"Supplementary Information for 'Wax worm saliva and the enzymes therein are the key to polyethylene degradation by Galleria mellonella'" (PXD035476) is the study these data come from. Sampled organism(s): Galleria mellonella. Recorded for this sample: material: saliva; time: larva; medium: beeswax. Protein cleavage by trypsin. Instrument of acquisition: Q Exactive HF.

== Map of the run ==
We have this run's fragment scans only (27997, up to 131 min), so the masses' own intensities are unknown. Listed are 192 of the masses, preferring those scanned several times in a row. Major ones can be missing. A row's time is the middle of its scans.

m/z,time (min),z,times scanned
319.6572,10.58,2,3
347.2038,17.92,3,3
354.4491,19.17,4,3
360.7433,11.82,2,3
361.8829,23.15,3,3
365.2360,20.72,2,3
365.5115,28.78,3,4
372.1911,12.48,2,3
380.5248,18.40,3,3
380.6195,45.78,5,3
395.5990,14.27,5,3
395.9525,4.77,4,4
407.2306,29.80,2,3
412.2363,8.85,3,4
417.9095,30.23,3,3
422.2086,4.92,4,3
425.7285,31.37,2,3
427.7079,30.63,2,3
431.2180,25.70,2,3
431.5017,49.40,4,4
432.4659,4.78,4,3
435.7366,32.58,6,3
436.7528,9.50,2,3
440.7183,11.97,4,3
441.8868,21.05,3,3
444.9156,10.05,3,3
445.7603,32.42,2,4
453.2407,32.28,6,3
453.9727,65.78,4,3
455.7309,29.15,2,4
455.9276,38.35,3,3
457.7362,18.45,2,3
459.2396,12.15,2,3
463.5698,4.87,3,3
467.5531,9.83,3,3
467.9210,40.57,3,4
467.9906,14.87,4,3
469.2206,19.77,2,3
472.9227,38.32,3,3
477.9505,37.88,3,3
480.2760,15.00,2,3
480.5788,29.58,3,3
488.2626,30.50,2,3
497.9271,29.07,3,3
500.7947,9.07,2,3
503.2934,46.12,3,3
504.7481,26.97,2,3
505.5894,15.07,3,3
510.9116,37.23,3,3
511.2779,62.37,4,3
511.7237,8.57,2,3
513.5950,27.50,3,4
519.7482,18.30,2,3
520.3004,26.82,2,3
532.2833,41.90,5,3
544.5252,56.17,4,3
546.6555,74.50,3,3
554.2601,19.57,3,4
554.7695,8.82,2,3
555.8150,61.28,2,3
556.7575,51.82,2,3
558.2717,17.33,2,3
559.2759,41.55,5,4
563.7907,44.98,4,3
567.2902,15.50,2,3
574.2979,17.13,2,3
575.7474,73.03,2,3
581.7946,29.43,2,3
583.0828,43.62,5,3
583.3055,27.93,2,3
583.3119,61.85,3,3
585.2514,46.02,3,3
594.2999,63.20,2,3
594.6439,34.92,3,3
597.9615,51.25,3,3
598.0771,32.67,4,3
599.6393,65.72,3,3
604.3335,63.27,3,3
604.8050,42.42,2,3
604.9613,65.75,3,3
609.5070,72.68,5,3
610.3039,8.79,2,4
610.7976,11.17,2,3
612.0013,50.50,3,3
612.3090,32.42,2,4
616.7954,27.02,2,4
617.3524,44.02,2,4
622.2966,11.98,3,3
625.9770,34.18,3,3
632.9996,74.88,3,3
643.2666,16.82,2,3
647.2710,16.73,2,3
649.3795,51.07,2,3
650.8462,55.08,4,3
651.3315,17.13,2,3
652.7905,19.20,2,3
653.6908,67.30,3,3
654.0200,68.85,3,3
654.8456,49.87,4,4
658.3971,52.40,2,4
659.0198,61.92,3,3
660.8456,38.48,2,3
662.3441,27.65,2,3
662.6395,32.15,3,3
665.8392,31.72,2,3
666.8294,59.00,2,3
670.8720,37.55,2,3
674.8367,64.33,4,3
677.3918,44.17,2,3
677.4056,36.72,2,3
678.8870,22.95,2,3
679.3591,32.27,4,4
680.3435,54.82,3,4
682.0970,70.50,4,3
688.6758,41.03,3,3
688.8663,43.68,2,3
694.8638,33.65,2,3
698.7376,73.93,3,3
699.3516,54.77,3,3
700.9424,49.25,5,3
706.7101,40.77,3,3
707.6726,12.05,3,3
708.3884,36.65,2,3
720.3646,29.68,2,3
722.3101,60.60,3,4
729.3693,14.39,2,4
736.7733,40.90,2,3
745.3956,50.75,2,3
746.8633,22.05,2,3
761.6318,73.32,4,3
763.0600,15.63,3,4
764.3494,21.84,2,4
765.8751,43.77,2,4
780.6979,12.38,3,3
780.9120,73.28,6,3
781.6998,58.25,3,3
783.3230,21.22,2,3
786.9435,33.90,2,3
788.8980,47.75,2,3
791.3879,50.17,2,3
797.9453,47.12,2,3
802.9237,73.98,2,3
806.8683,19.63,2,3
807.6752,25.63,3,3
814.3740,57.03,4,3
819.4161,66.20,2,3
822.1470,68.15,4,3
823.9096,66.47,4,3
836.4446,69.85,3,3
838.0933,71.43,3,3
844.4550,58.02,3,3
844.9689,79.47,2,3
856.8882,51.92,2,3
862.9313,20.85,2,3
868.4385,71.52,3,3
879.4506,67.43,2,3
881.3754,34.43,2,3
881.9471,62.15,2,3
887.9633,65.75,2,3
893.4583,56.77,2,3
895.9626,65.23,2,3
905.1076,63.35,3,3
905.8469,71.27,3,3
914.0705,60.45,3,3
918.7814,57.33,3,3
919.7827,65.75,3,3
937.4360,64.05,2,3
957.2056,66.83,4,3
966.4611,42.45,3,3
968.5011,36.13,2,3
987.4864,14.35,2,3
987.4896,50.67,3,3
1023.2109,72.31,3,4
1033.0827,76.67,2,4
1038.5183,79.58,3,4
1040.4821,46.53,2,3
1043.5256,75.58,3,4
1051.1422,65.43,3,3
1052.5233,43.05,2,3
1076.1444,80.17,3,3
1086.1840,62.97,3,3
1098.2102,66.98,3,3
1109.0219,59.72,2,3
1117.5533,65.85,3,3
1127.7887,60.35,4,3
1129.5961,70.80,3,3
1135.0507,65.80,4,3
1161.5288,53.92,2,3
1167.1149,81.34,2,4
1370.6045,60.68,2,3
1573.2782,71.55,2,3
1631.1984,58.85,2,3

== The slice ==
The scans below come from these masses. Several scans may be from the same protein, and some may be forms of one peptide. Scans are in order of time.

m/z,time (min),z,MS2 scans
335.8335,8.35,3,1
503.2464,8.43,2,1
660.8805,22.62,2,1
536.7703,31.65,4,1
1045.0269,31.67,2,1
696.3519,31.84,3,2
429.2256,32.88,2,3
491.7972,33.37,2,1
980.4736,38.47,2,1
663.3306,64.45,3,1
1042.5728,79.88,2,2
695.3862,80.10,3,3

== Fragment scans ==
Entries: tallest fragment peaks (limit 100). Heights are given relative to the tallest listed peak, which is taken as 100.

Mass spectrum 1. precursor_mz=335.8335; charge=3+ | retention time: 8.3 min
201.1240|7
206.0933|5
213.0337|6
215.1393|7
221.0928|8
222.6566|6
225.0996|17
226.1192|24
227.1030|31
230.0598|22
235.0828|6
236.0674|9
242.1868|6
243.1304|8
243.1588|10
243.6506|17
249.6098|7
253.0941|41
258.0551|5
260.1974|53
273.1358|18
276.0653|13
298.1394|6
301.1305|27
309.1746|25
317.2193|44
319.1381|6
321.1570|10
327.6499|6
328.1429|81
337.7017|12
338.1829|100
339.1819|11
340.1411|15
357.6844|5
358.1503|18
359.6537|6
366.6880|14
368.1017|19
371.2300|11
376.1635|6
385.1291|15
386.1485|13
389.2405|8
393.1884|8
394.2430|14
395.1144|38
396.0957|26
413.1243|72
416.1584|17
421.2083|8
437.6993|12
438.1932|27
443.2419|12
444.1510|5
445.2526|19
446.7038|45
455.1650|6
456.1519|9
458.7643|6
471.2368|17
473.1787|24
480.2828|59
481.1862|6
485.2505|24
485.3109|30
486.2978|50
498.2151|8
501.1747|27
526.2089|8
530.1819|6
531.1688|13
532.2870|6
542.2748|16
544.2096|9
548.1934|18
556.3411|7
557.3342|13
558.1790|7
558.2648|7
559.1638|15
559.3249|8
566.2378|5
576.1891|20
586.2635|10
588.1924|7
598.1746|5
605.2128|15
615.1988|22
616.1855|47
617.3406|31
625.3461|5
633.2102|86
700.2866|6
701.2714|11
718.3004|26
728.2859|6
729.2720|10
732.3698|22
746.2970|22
Peptide: LC(cam)DHYGIK
Conf.: 0.99
Alternative assignments: none in contention
Interpreted peaks: 242.1868 (y2-H2O), 260.1974 (y2), 298.1394 (y7+++), 309.1746 (y5++), 317.2193 (y3), 357.6844 (y6-H2O++), 358.1503 (int(HYG)), 366.6880 (y6++), 413.1243 (int(C(cam)DH)), 416.1584 (int(DHY)), 437.6993 (y7-H2O++), 438.1932 (y7-NH3++), 446.7038 (y7++), 471.2368 (int(HYGI)), 473.1787 (int(DHYG)), 480.2828 (y4), 498.2151 (a4), 526.2089 (b4), 576.1891 (int(C(cam)DHY)), 617.3406 (y5), 718.3004 (a6), 728.2859 (b6-H2O), 732.3698 (y6), 746.2970 (b6)

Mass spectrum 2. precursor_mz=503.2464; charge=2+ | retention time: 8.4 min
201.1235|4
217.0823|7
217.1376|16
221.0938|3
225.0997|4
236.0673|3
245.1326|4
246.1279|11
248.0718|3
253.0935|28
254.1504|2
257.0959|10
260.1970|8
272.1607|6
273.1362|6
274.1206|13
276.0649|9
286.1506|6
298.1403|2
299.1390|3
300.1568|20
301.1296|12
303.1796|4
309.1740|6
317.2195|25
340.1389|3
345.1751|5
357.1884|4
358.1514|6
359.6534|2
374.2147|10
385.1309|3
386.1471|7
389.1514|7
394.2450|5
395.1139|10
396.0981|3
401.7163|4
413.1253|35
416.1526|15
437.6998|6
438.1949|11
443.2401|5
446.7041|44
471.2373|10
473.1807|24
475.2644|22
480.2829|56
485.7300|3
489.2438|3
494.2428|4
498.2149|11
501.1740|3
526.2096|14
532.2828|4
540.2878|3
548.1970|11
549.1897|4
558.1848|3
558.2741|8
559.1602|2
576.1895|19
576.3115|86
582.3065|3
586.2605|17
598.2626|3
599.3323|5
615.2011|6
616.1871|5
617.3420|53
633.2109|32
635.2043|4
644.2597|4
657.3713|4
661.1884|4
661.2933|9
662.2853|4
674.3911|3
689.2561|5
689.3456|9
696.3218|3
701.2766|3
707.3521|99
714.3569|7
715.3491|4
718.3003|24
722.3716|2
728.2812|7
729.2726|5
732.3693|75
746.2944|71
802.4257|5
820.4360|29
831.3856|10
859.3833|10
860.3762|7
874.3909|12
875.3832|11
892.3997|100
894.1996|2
Same neutral mass as scan 1, at another charge and at about the same time. The peaks in common include that scan's b6, y2, y3, y4, y5, y5++, y6 and y7++.
Peptide: LC(cam)DHYGIK
Conf.: 0.99
Alternative assignments: none in contention
Interpreted peaks: 221.0938 (int(YG)), 225.0997 (int(DH-CO)), 246.1279 (a2), 248.0718 (int(C(cam)D-CO)), 253.0935 (int(DH)), 260.1970 (y2), 273.1362 (int(HY-CO)), 274.1206 (b2), 276.0649 (int(C(cam)D)), 301.1296 (int(HY)), 309.1740 (y5++), 317.2195 (y3), 358.1514 (int(HYG)), 389.1514 (b3), 413.1253 (int(C(cam)DH)), 437.6998 (y7-H2O++), 438.1949 (y7-NH3++), 446.7041 (y7++), 471.2373 (int(HYGI)), 473.1807 (int(DHYG)), 480.2829 (y4), 494.2428 (p-H2O++), 498.2149 (a4), 526.2096 (b4), 576.1895 (int(C(cam)DHY)), 617.3420 (y5), 714.3569 (y6-H2O), 715.3491 (y6-NH3), 718.3003 (a6), 728.2812 (b6-H2O), 732.3693 (y6), 746.2944 (b6), 831.3856 (a7), 859.3833 (b7), 874.3909 (y7-H2O), 892.3997 (y7)

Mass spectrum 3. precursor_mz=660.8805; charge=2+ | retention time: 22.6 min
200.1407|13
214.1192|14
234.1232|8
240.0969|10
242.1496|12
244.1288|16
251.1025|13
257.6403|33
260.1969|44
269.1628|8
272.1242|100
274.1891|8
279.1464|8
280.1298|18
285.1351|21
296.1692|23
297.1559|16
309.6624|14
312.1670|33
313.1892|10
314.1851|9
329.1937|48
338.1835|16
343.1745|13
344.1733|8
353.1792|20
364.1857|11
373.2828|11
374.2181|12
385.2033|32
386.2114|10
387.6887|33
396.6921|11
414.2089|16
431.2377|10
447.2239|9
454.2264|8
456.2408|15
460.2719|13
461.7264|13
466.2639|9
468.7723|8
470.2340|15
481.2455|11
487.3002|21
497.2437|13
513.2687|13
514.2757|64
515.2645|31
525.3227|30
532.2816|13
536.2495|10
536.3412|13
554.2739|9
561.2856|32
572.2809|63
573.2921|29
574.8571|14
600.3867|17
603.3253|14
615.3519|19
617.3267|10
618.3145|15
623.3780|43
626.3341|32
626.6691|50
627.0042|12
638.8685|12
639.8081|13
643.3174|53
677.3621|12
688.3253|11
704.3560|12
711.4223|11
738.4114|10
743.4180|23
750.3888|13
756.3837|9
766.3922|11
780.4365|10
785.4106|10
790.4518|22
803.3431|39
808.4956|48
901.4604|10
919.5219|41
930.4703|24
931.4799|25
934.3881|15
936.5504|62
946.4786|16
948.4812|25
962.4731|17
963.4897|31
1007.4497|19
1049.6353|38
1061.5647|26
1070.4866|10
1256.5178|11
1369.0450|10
Peptide: GDVIQK(cam)SYLLK
Conf.: 0.90
Alternative assignments: none in contention
Interpreted peaks: 244.1288 (a3), 260.1969 (y2), 272.1242 (b3), 364.1857 (int(SYL)), 373.2828 (y3), 385.2033 (b4), 460.2719 (y7-NH3++), 513.2687 (b5), 525.3227 (y8++), 536.3412 (y4), 574.8571 (y9++), 623.3780 (y5), 785.4106 (b7), 808.4956 (y6), 919.5219 (y7-NH3), 930.4703 (b8-H2O), 931.4799 (b8-H2O iso1), 936.5504 (y7), 948.4812 (b8), 1049.6353 (y8), 1061.5647 (b9)

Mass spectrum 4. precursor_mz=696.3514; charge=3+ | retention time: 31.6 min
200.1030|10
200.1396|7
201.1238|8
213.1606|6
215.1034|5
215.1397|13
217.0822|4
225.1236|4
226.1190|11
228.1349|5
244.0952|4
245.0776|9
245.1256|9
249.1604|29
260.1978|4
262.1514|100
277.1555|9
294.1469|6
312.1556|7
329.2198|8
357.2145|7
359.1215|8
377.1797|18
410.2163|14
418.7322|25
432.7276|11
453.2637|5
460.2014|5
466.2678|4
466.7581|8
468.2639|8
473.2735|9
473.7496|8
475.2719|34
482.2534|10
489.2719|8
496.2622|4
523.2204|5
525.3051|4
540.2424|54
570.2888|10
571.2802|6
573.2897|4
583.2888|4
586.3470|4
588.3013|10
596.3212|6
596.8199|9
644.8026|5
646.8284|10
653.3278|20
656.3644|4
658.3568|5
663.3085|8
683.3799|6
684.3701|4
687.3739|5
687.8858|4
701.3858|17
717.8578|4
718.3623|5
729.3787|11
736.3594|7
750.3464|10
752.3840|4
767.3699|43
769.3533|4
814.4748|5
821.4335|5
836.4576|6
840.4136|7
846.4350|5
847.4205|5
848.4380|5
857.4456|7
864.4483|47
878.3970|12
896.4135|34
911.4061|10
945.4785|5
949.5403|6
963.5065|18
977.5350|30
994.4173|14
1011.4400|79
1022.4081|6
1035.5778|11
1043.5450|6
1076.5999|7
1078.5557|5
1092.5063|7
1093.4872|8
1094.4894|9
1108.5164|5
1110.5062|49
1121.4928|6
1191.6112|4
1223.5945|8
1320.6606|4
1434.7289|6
Peptide: KTDKDIYIVDENIYDSR
Conf.: 0.99
Alternative assignments: none in contention
Interpreted peaks: 213.1606 (int(IV)), 215.1034 (int(VD)), 217.0822 (int(TD)), 228.1349 (b4-H2O++), 244.0952 (int(EN)), 245.0776 (int(DE)), 245.1256 (y2-NH3), 249.1604 (int(IY-CO)), 262.1514 (y2), 277.1555 (int(IY)), 357.2145 (int(KDI)), 359.1215 (int(DEN)), 377.1797 (y3), 432.7276 (b7++), 460.2014 (int(TDKD)), 473.2735 (b4), 489.2719 (b8++), 523.2204 (y4-NH3), 540.2424 (y4), 570.2888 (b5-H2O), 571.2802 (b5-NH3), 588.3013 (b5), 596.3212 (b10++), 653.3278 (y5), 683.3799 (b6-H2O), 701.3858 (b6), 717.8578 (b12++), 718.3623 (b12++ iso1), 750.3464 (y6-NH3), 767.3699 (y6), 836.4576 (a7), 846.4350 (b7-H2O), 847.4205 (b7-NH3), 864.4483 (b7), 878.3970 (y7-H2O), 896.4135 (y7), 949.5403 (a8), 977.5350 (b8), 994.4173 (y8-NH3), 1011.4400 (y8), 1076.5999 (b9), 1092.5063 (y9-H2O), 1093.4872 (y9-NH3), 1094.4894 (y9-NH3 iso1), 1110.5062 (y9), 1223.5945 (y10), 1320.6606 (b11), 1434.7289 (b12)

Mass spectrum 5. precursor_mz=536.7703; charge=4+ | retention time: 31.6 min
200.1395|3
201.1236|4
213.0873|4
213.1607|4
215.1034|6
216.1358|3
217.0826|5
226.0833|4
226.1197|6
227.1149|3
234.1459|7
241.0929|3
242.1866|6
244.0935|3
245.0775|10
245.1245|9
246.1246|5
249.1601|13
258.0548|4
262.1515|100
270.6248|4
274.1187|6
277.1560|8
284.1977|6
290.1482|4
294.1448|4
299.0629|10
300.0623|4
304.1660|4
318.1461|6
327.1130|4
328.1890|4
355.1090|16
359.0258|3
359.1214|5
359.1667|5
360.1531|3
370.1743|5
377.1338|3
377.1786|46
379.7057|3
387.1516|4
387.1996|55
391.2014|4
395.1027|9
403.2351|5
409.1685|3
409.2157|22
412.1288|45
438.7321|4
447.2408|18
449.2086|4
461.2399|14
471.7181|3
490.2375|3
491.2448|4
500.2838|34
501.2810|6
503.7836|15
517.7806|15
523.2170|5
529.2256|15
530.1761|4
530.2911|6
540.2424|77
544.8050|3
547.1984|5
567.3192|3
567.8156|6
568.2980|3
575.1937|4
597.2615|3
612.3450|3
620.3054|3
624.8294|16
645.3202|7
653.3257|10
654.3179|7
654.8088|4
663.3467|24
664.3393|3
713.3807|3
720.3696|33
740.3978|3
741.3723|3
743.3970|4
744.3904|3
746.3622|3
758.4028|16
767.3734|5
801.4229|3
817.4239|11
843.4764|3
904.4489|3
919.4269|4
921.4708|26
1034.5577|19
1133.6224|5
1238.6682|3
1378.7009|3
Peptide: KTDK(cam)DIYIVDENIYDSR
Conf.: 0.25
Alternative assignments: K(cam)TDKDIYIVDENIYDSR (0.20); (cam)-KTDKDIYIVDENIYDSR (0.10); KTD(cam)KDIYIVDENIYDSR (0.10)
Too few site-determining ions to place the modification firmly.
Interpreted peaks (top candidate): 213.1607 (int(IV)), 215.1034 (int(VD)), 217.0826 (int(TD)), 226.0833 (int(EN-H2O)), 244.0935 (int(EN)), 245.0775 (int(DE)), 245.1245 (y2-NH3), 249.1601 (int(IY-CO)), 262.1515 (y2), 270.6248 (y4++), 277.1560 (int(IY)), 328.1890 (int(IVD)), 359.1214 (int(DEN)), 359.1667 (y3-H2O), 360.1531 (y3-NH3), 377.1786 (y3), 379.7057 (b6++), 391.2014 (int(NIY)), 461.2399 (b7++), 517.7806 (b8++), 523.2170 (y4-NH3), 530.2911 (b4), 540.2424 (y4), 567.3192 (b9++), 624.8294 (b10++), 645.3202 (b5), 653.3257 (y5), 740.3978 (b6-H2O), 741.3723 (b6-NH3), 746.3622 (b12++), 758.4028 (b6), 767.3734 (y6), 904.4489 (b7-NH3), 921.4708 (b7), 1034.5577 (b8), 1133.6224 (b9)

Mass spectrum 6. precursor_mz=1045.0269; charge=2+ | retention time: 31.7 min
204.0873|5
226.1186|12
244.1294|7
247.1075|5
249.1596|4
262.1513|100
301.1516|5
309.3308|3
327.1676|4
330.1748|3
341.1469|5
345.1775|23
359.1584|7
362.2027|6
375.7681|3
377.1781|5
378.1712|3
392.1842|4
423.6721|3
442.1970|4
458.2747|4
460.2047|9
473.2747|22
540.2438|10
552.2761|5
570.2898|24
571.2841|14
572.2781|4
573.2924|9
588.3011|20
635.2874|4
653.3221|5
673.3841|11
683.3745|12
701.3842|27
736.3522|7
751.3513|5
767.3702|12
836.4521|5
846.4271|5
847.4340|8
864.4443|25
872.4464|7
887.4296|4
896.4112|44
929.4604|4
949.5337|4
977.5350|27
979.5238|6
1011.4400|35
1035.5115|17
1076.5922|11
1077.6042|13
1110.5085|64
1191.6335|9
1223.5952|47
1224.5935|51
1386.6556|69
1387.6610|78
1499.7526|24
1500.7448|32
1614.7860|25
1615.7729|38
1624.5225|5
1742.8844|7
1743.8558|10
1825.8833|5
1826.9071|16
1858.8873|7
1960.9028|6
Peptide: KTDKDIYIVDENIYDSR via the M+2 peak
Conf.: 0.99
Alternative assignments: none in contention
Interpreted peaks: 244.1294 (int(DK)), 262.1513 (y2), 327.1676 (b3-H2O), 345.1775 (b3), 359.1584 (int(DKD)), 377.1781 (y3), 392.1842 (int(DIY)), 460.2047 (int(TDKD)), 473.2747 (b4), 540.2438 (y4), 570.2898 (b5-H2O), 588.3011 (b5), 653.3221 (y5), 683.3745 (b6-H2O), 701.3842 (b6), 767.3702 (y6), 836.4521 (a7), 846.4271 (b7-H2O), 847.4340 (b7-NH3), 864.4443 (b7), 896.4112 (y7), 929.4604 (y15++), 949.5337 (a8), 977.5350 (b8), 1011.4400 (y8), 1035.5115 (p-NH3++), 1076.5922 (b9), 1077.6042 (b9 iso1), 1110.5085 (y9), 1191.6335 (b10), 1223.5952 (y10), 1224.5935 (y10 iso1), 1386.6556 (y11), 1387.6610 (y11 iso1), 1499.7526 (y12), 1500.7448 (y12 iso1), 1614.7860 (y13), 1742.8844 (y14), 1825.8833 (b15)

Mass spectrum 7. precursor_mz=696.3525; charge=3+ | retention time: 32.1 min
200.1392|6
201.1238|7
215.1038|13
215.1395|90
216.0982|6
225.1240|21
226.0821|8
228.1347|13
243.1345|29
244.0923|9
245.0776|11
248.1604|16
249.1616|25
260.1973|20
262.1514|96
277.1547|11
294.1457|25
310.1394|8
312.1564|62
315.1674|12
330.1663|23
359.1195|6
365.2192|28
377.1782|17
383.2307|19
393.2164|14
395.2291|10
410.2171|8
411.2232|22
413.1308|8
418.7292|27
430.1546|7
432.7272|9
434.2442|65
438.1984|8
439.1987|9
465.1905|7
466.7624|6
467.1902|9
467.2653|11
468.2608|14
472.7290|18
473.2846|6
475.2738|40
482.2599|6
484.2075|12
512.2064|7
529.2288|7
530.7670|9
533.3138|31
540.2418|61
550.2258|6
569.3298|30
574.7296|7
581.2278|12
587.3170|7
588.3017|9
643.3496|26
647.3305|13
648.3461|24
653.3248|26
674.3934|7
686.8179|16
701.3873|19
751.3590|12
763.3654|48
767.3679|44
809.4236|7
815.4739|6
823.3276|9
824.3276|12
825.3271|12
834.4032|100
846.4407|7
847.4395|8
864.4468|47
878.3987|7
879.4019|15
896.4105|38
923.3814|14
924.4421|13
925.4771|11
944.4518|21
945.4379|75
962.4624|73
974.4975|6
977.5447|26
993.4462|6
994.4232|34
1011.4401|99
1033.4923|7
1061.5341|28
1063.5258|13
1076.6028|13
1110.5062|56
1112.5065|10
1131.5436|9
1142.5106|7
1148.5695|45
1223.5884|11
The same precursor as scan 4. The peaks in common include that scan's y3, y4, y5, y6, y7, y8, y9 and y10.
Peptide: KTDKDIYIVDENIYDSR
Conf.: 0.99
Alternative assignments: none in contention
Interpreted peaks: 228.1347 (b4-H2O++), 262.1514 (y2), 359.1195 (int(DEN)), 377.1782 (y3), 432.7272 (b7++), 540.2418 (y4), 587.3170 (b10-H2O++), 588.3017 (b5), 653.3248 (y5), 701.3873 (b6), 767.3679 (y6), 846.4407 (b7-H2O), 864.4468 (b7), 878.3987 (y7-H2O), 896.4105 (y7), 1011.4401 (y8), 1076.6028 (b9), 1110.5062 (y9), 1223.5884 (y10)

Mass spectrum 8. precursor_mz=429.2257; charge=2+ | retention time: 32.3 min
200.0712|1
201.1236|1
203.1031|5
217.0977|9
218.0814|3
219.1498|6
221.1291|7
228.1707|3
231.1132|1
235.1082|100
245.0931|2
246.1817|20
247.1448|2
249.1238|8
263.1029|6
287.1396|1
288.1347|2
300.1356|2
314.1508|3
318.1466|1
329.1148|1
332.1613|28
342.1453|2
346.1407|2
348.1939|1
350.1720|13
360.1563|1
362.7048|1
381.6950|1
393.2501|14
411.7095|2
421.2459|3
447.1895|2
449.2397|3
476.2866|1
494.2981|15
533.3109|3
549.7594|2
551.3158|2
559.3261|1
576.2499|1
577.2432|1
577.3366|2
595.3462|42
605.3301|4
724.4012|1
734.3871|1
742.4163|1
Peptide: DFTTFVK
Conf.: 0.99
Alternative assignments: none in contention
Interpreted peaks: 203.1031 (int(TT)), 219.1498 (int(FV-CO)), 221.1291 (int(FT-CO)), 228.1707 (y2-H2O), 231.1132 (int(FT-H2O)), 235.1082 (a2), 245.0931 (b2-H2O), 246.1817 (y2), 247.1448 (int(FV)), 249.1238 (int(FT)), 263.1029 (b2), 332.1613 (int(FTT-H2O)), 346.1407 (b3-H2O), 348.1939 (int(TFV)), 350.1720 (int(FTT)), 362.7048 (y6-H2O++), 393.2501 (y3), 447.1895 (b4-H2O), 449.2397 (int(TTFV)), 476.2866 (y4-H2O), 494.2981 (y4), 577.3366 (y5-H2O), 595.3462 (y5), 724.4012 (y6-H2O), 742.4163 (y6)

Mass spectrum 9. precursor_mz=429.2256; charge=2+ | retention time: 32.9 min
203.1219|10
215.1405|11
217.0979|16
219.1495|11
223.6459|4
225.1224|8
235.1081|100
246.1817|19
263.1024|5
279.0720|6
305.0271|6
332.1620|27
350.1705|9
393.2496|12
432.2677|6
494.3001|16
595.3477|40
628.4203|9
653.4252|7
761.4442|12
The same precursor as scan 8. Shared peaks include scan 8's b2, y2, y3, y4 and y5.
Peptide: DFTTFVK
Conf.: 0.99
Alternative assignments: none in contention
Interpreted peaks: 235.1081 (a2), 246.1817 (y2), 263.1024 (b2), 332.1620 (int(FTT-H2O)), 350.1705 (int(FTT)), 393.2496 (y3), 494.3001 (y4), 595.3477 (y5)

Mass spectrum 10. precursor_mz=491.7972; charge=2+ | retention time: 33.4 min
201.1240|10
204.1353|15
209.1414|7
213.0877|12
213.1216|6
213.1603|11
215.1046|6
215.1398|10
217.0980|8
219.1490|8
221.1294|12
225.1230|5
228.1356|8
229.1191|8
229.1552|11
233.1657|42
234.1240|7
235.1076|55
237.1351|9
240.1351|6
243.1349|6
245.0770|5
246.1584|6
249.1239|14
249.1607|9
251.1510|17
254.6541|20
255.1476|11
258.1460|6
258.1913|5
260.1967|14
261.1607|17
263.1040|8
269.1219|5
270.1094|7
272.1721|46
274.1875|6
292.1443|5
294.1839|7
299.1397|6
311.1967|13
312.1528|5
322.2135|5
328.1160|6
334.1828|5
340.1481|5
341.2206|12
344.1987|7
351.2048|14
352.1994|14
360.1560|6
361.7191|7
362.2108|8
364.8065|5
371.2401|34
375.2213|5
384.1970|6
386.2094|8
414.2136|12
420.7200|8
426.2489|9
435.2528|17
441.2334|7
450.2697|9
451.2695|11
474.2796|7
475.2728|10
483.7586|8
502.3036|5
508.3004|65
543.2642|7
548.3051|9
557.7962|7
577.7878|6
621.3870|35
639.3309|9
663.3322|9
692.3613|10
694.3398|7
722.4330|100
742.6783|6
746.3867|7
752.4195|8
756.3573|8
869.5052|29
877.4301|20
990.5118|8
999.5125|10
Peptide: IFTLHVPR
Conf.: 0.99
Alternative assignments: none in contention
Interpreted peaks: 209.1414 (int(HV-CO)), 215.1398 (int(TL)), 221.1294 (int(FT-CO)), 233.1657 (a2), 237.1351 (int(HV)), 249.1239 (int(FT)), 251.1510 (int(LH)), 254.6541 (y4++), 255.1476 (y2-NH3), 261.1607 (b2), 272.1721 (y2), 311.1967 (y5++), 344.1987 (b3-H2O), 352.1994 (int(TLH)), 361.7191 (y6++), 362.2108 (b3), 371.2401 (y3), 426.2489 (y7-H2O++), 435.2528 (y7++), 451.2695 (int(TLHV)), 508.3004 (y4), 621.3870 (y5), 722.4330 (y6), 869.5052 (y7)

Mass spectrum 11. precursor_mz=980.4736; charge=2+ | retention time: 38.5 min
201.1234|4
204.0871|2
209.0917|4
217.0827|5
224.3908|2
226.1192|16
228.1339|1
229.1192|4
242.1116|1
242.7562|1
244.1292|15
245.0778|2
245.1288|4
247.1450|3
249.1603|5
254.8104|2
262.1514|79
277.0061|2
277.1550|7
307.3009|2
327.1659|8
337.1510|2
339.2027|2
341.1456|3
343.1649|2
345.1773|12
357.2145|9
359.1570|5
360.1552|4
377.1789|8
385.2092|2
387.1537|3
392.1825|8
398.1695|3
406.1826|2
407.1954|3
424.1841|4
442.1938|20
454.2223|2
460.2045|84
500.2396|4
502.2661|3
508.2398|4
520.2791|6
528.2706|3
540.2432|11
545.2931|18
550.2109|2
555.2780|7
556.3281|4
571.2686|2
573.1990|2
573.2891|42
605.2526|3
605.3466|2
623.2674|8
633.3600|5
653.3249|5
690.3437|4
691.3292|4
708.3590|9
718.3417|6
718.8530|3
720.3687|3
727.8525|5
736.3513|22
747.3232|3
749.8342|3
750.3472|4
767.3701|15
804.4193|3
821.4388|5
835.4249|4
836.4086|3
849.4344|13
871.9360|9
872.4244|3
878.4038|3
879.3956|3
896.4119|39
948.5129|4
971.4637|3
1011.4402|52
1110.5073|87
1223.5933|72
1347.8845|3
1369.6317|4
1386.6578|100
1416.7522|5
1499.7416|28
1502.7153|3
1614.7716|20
Peptide: TDKDIYIVDENIYDSR via the M+1 peak
Conf.: 0.99
Alternative assignments: none in contention
Interpreted peaks: 201.1234 (int(DI-CO)), 217.0827 (b2), 228.1339 (int(NI)), 229.1192 (int(DI)), 244.1292 (int(DK)), 245.0778 (int(DE)), 249.1603 (int(IY-CO)), 262.1514 (y2), 277.1550 (int(IY)), 327.1659 (b3-H2O), 345.1773 (b3), 357.2145 (int(KDI)), 359.1570 (int(DKD)), 360.1552 (y3-NH3), 377.1789 (y3), 392.1825 (int(DIY)), 442.1938 (b4-H2O), 460.2045 (b4), 520.2791 (int(KDIY)), 540.2432 (y4), 545.2931 (a5), 555.2780 (b5-H2O), 573.2891 (b5), 653.3249 (y5), 708.3590 (a6), 718.3417 (b6-H2O), 736.3513 (b6), 750.3472 (y6-NH3), 767.3701 (y6), 821.4388 (a7), 849.4344 (b7), 871.9360 (y14++), 878.4038 (y7-H2O), 896.4119 (y7), 948.5129 (b8), 971.4637 (p-NH3++), 1011.4402 (y8), 1110.5073 (y9), 1223.5933 (y10), 1369.6317 (y11-NH3), 1386.6578 (y11), 1499.7416 (y12), 1614.7716 (y13)

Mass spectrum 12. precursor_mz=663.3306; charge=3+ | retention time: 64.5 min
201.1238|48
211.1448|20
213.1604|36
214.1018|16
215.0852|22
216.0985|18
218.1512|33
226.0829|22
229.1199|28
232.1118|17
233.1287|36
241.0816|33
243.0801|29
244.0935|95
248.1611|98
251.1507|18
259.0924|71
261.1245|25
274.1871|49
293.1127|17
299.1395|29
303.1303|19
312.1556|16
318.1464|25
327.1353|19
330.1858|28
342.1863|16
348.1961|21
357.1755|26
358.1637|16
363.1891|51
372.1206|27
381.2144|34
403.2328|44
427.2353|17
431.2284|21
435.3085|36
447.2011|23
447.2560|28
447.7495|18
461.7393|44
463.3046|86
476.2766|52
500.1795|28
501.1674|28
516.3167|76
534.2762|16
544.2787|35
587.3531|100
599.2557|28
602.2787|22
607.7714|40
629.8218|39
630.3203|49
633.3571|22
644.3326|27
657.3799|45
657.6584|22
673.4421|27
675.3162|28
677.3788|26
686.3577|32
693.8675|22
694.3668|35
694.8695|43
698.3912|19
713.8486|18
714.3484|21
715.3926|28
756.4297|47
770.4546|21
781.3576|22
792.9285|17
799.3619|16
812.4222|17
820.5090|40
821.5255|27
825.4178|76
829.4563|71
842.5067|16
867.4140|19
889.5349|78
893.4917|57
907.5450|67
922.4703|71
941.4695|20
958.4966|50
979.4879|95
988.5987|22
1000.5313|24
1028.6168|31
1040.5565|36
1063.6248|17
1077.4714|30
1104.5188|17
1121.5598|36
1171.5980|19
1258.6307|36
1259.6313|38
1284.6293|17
Peptide: QMEEVISMFHVLYYAK
Conf.: 0.99
Alternative assignments: none in contention
Interpreted peaks: 201.1238 (y2-NH3), 218.1512 (y2), 232.1118 (a2), 243.0801 (b2-NH3), 358.1637 (int(EEV)), 372.1206 (b3-NH3), 381.2144 (y3), 447.2560 (y7++), 500.1795 (b4-H2O), 501.1674 (b4-NH3), 544.2787 (y4), 599.2557 (b5-H2O), 607.7714 (b10-H2O++), 629.8218 (y10++), 630.3203 (y10++ iso1), 657.6584 (p-NH3+++), 686.3577 (y11++), 713.8486 (b12-H2O++), 714.3484 (b12-NH3++), 756.4297 (y6), 799.3619 (b7-H2O), 893.4917 (y7), 1040.5565 (y8), 1077.4714 (b9-H2O), 1171.5980 (y9), 1258.6307 (y10), 1259.6313 (y10 iso1)
Probably co-isolated: LVIHPLFSVGPYWLDTK (3+), giving 213.1604 (b2), 248.1611 (y2), 363.1891 (y3), 463.3046 (b4), 476.2766 (y4), 673.4421 (b6), 820.5090 (b7), 825.4178 (y6), 907.5450 (b8), 922.4703 (y7), 979.4879 (y8)

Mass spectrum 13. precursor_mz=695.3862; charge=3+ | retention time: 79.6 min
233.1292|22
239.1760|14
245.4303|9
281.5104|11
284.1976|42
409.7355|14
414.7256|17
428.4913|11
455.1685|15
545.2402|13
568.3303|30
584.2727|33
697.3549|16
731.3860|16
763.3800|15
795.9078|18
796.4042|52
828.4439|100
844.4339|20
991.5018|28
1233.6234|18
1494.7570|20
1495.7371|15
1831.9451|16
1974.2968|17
Peptide: GIILPPPYEIYPYFFVR
Conf.: 0.90
Alternative assignments: none in contention
Interpreted peaks: 284.1976 (b3), 414.7256 (y6++), 568.3303 (y4), 584.2727 (int(PPPYE)), 697.3549 (int(PPPYEI)), 731.3860 (y5), 795.9078 (y12++), 828.4439 (y6), 844.4339 (y13++), 991.5018 (y7), 1233.6234 (y9)

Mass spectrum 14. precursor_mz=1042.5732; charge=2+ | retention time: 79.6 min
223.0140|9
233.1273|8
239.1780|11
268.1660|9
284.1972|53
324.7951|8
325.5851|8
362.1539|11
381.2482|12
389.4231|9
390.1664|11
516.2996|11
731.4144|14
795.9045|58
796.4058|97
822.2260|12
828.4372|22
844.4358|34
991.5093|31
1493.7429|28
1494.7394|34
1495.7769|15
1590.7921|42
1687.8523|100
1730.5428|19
The same neutral mass as scan 13, at another charge and at about the same time. Shared peaks include scan 13's b3, y6, y7, y12++ and y13++.
Peptide: GIILPPPYEIYPYFFVR
Conf.: 0.90
Alternative assignments: none in contention
Interpreted peaks: 284.1972 (b3), 390.1664 (int(PYE)), 795.9045 (y12++), 796.4058 (y12++ iso1), 828.4372 (y6), 844.4358 (y13++), 991.5093 (y7), 1493.7429 (y11), 1494.7394 (y11 iso1), 1590.7921 (y12), 1687.8523 (y13)

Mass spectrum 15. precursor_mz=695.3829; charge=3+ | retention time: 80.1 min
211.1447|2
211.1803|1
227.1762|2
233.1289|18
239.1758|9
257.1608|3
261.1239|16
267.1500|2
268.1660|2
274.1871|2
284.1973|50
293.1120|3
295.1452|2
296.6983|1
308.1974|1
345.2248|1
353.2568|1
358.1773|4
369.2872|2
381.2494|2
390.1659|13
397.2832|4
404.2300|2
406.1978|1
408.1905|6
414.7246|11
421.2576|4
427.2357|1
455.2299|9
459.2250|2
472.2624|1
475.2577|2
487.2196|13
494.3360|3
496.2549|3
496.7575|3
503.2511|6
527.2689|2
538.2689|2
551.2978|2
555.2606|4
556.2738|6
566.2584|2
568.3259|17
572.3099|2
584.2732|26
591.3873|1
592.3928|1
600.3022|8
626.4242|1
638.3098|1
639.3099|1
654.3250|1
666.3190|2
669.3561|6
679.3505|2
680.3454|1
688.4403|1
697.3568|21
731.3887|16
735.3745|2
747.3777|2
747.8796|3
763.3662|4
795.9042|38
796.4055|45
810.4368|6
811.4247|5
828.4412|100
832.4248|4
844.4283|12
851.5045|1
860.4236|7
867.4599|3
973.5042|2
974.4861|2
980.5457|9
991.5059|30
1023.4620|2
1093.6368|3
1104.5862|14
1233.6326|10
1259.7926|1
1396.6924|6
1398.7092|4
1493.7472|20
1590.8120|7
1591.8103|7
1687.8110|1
The same neutral mass as scan 14, at another charge and at about the same time. Shared peaks include that scan's b3, y6, y7, y11, y12, y12++ and y13++.
Peptide: GIILPPPYEIYPYFFVR
Conf.: 0.99
Alternative assignments: none in contention
Interpreted peaks: 211.1447 (int(LP)), 227.1762 (int(II)), 233.1289 (int(PY-CO)), 257.1608 (y2-NH3), 261.1239 (int(PY)), 267.1500 (int(FF-CO)), 274.1871 (y2), 284.1973 (b3), 293.1120 (int(YE)), 295.1452 (int(FF)), 308.1974 (int(LPP)), 358.1773 (int(PPY)), 369.2872 (a4), 390.1659 (int(PYE)), 397.2832 (b4), 404.2300 (y3-NH3), 406.1978 (int(YEI)), 408.1905 (int(PYF)), 414.7246 (y6++), 421.2576 (y3), 455.2299 (int(PPPY)), 487.2196 (int(PPYE)), 494.3360 (b5), 496.2549 (y7++), 496.7575 (y7++ iso1), 503.2511 (int(PYEI)), 551.2978 (y4-NH3), 555.2606 (int(PYFF)), 568.3259 (y4), 584.2732 (int(PPPYE)), 591.3873 (b6), 600.3022 (int(PPYEI)), 654.3250 (int(PYFFV)), 666.3190 (int(PYEIY)), 688.4403 (b7), 697.3568 (int(PPPYEI)), 731.3887 (y5), 747.3777 (y11++), 747.8796 (y11++ iso1), 763.3662 (int(PPYEIY)), 795.9042 (y12++), 796.4055 (y12++ iso1), 828.4412 (y6), 844.4283 (y13++), 851.5045 (b8), 974.4861 (y7-NH3), 980.5457 (b9), 991.5059 (y7), 1093.6368 (b10), 1104.5862 (y8), 1233.6326 (y9), 1396.6924 (y10), 1493.7472 (y11), 1590.8120 (y12), 1591.8103 (y12 iso1)

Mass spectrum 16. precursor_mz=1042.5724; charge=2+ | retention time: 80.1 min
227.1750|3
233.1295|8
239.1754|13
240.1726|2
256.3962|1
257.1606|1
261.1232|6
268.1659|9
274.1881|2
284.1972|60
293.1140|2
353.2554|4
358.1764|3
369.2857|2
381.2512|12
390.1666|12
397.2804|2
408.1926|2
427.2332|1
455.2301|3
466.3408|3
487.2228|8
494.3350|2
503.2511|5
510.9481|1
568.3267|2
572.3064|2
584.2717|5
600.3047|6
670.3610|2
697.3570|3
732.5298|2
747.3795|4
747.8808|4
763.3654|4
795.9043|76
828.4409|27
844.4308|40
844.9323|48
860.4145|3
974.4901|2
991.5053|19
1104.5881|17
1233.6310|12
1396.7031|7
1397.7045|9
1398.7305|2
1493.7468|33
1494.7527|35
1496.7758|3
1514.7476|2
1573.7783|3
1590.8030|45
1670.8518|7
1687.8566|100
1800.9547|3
Same precursor as scan 14. Recurring here: that scan's b3, y6, y7, y11, y12, y12++, y13 and y13++.
Peptide: GIILPPPYEIYPYFFVR
Conf.: 0.99
Alternative assignments: none in contention
Interpreted peaks: 227.1750 (int(II)), 233.1295 (int(PY-CO)), 257.1606 (y2-NH3), 261.1232 (int(PY)), 274.1881 (y2), 284.1972 (b3), 293.1140 (int(YE)), 358.1764 (int(PPY)), 369.2857 (a4), 390.1666 (int(PYE)), 397.2804 (b4), 408.1926 (int(PYF)), 455.2301 (int(PPPY)), 466.3408 (a5), 487.2228 (int(PPYE)), 494.3350 (b5), 503.2511 (int(PYEI)), 568.3267 (y4), 584.2717 (int(PPPYE)), 600.3047 (int(PPYEI)), 697.3570 (int(PPPYEI)), 747.3795 (y11++), 747.8808 (y11++ iso1), 763.3654 (int(PPYEIY)), 795.9043 (y12++), 828.4409 (y6), 844.4308 (y13++), 844.9323 (y13++ iso1), 991.5053 (y7), 1104.5881 (y8), 1233.6310 (y9), 1396.7031 (y10), 1397.7045 (y10 iso1), 1493.7468 (y11), 1494.7527 (y11 iso1), 1573.7783 (y12-NH3), 1590.8030 (y12), 1687.8566 (y13), 1800.9547 (y14)

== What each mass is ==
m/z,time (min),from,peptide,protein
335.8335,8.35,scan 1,LC(cam)DHYGIK,Basic juvenile hormone-suppressible protein 2-like (A0A6J1WMG8)
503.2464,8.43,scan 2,LC(cam)DHYGIK,Basic juvenile hormone-suppressible protein 2-like (A0A6J1WMG8)
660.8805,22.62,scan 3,GDVIQK(cam)SYLLK,Basic juvenile hormone-suppressible protein 2-like (A0A6J1WMG8)
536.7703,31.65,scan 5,KTDK(cam)DIYIVDENIYDSR (only a guess),"Basic juvenile hormone-suppressible protein 2-like (A0A6J1WMG8), if the peptide is right"
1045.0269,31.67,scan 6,KTDKDIYIVDENIYDSR via the M+2 peak,Basic juvenile hormone-suppressible protein 2-like (A0A6J1WMG8)
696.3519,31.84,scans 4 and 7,KTDKDIYIVDENIYDSR,Basic juvenile hormone-suppressible protein 2-like (A0A6J1WMG8)
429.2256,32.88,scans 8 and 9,DFTTFVK,Basic juvenile hormone-suppressible protein 2-like (A0A6J1WMG8)
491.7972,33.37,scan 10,IFTLHVPR,Basic juvenile hormone-suppressible protein 2-like (A0A6J1WMG8)
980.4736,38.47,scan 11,TDKDIYIVDENIYDSR via the M+1 peak,Basic juvenile hormone-suppressible protein 2-like (A0A6J1WMG8)
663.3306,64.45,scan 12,QMEEVISMFHVLYYAK,Basic juvenile hormone-suppressible protein 2-like (A0A6J1WMG8)
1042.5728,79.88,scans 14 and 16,GIILPPPYEIYPYFFVR,Basic juvenile hormone-suppressible protein 2-like (A0A6J1WMG8)
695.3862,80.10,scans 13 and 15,GIILPPPYEIYPYFFVR,Basic juvenile hormone-suppressible protein 2-like (A0A6J1WMG8)

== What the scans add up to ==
- Scans 1, 2, 3, 4, 6, 7, 8, 9, 10, 11, 12, 13, 14, 15 and 16: 8 peptides of Basic juvenile hormone-suppressible protein 2-like (LOC113516016, A0A6J1WMG8). These scans cover residues 91-121, 151-178 and 188-212 of its 754 residues. Scan 5 may belong here too.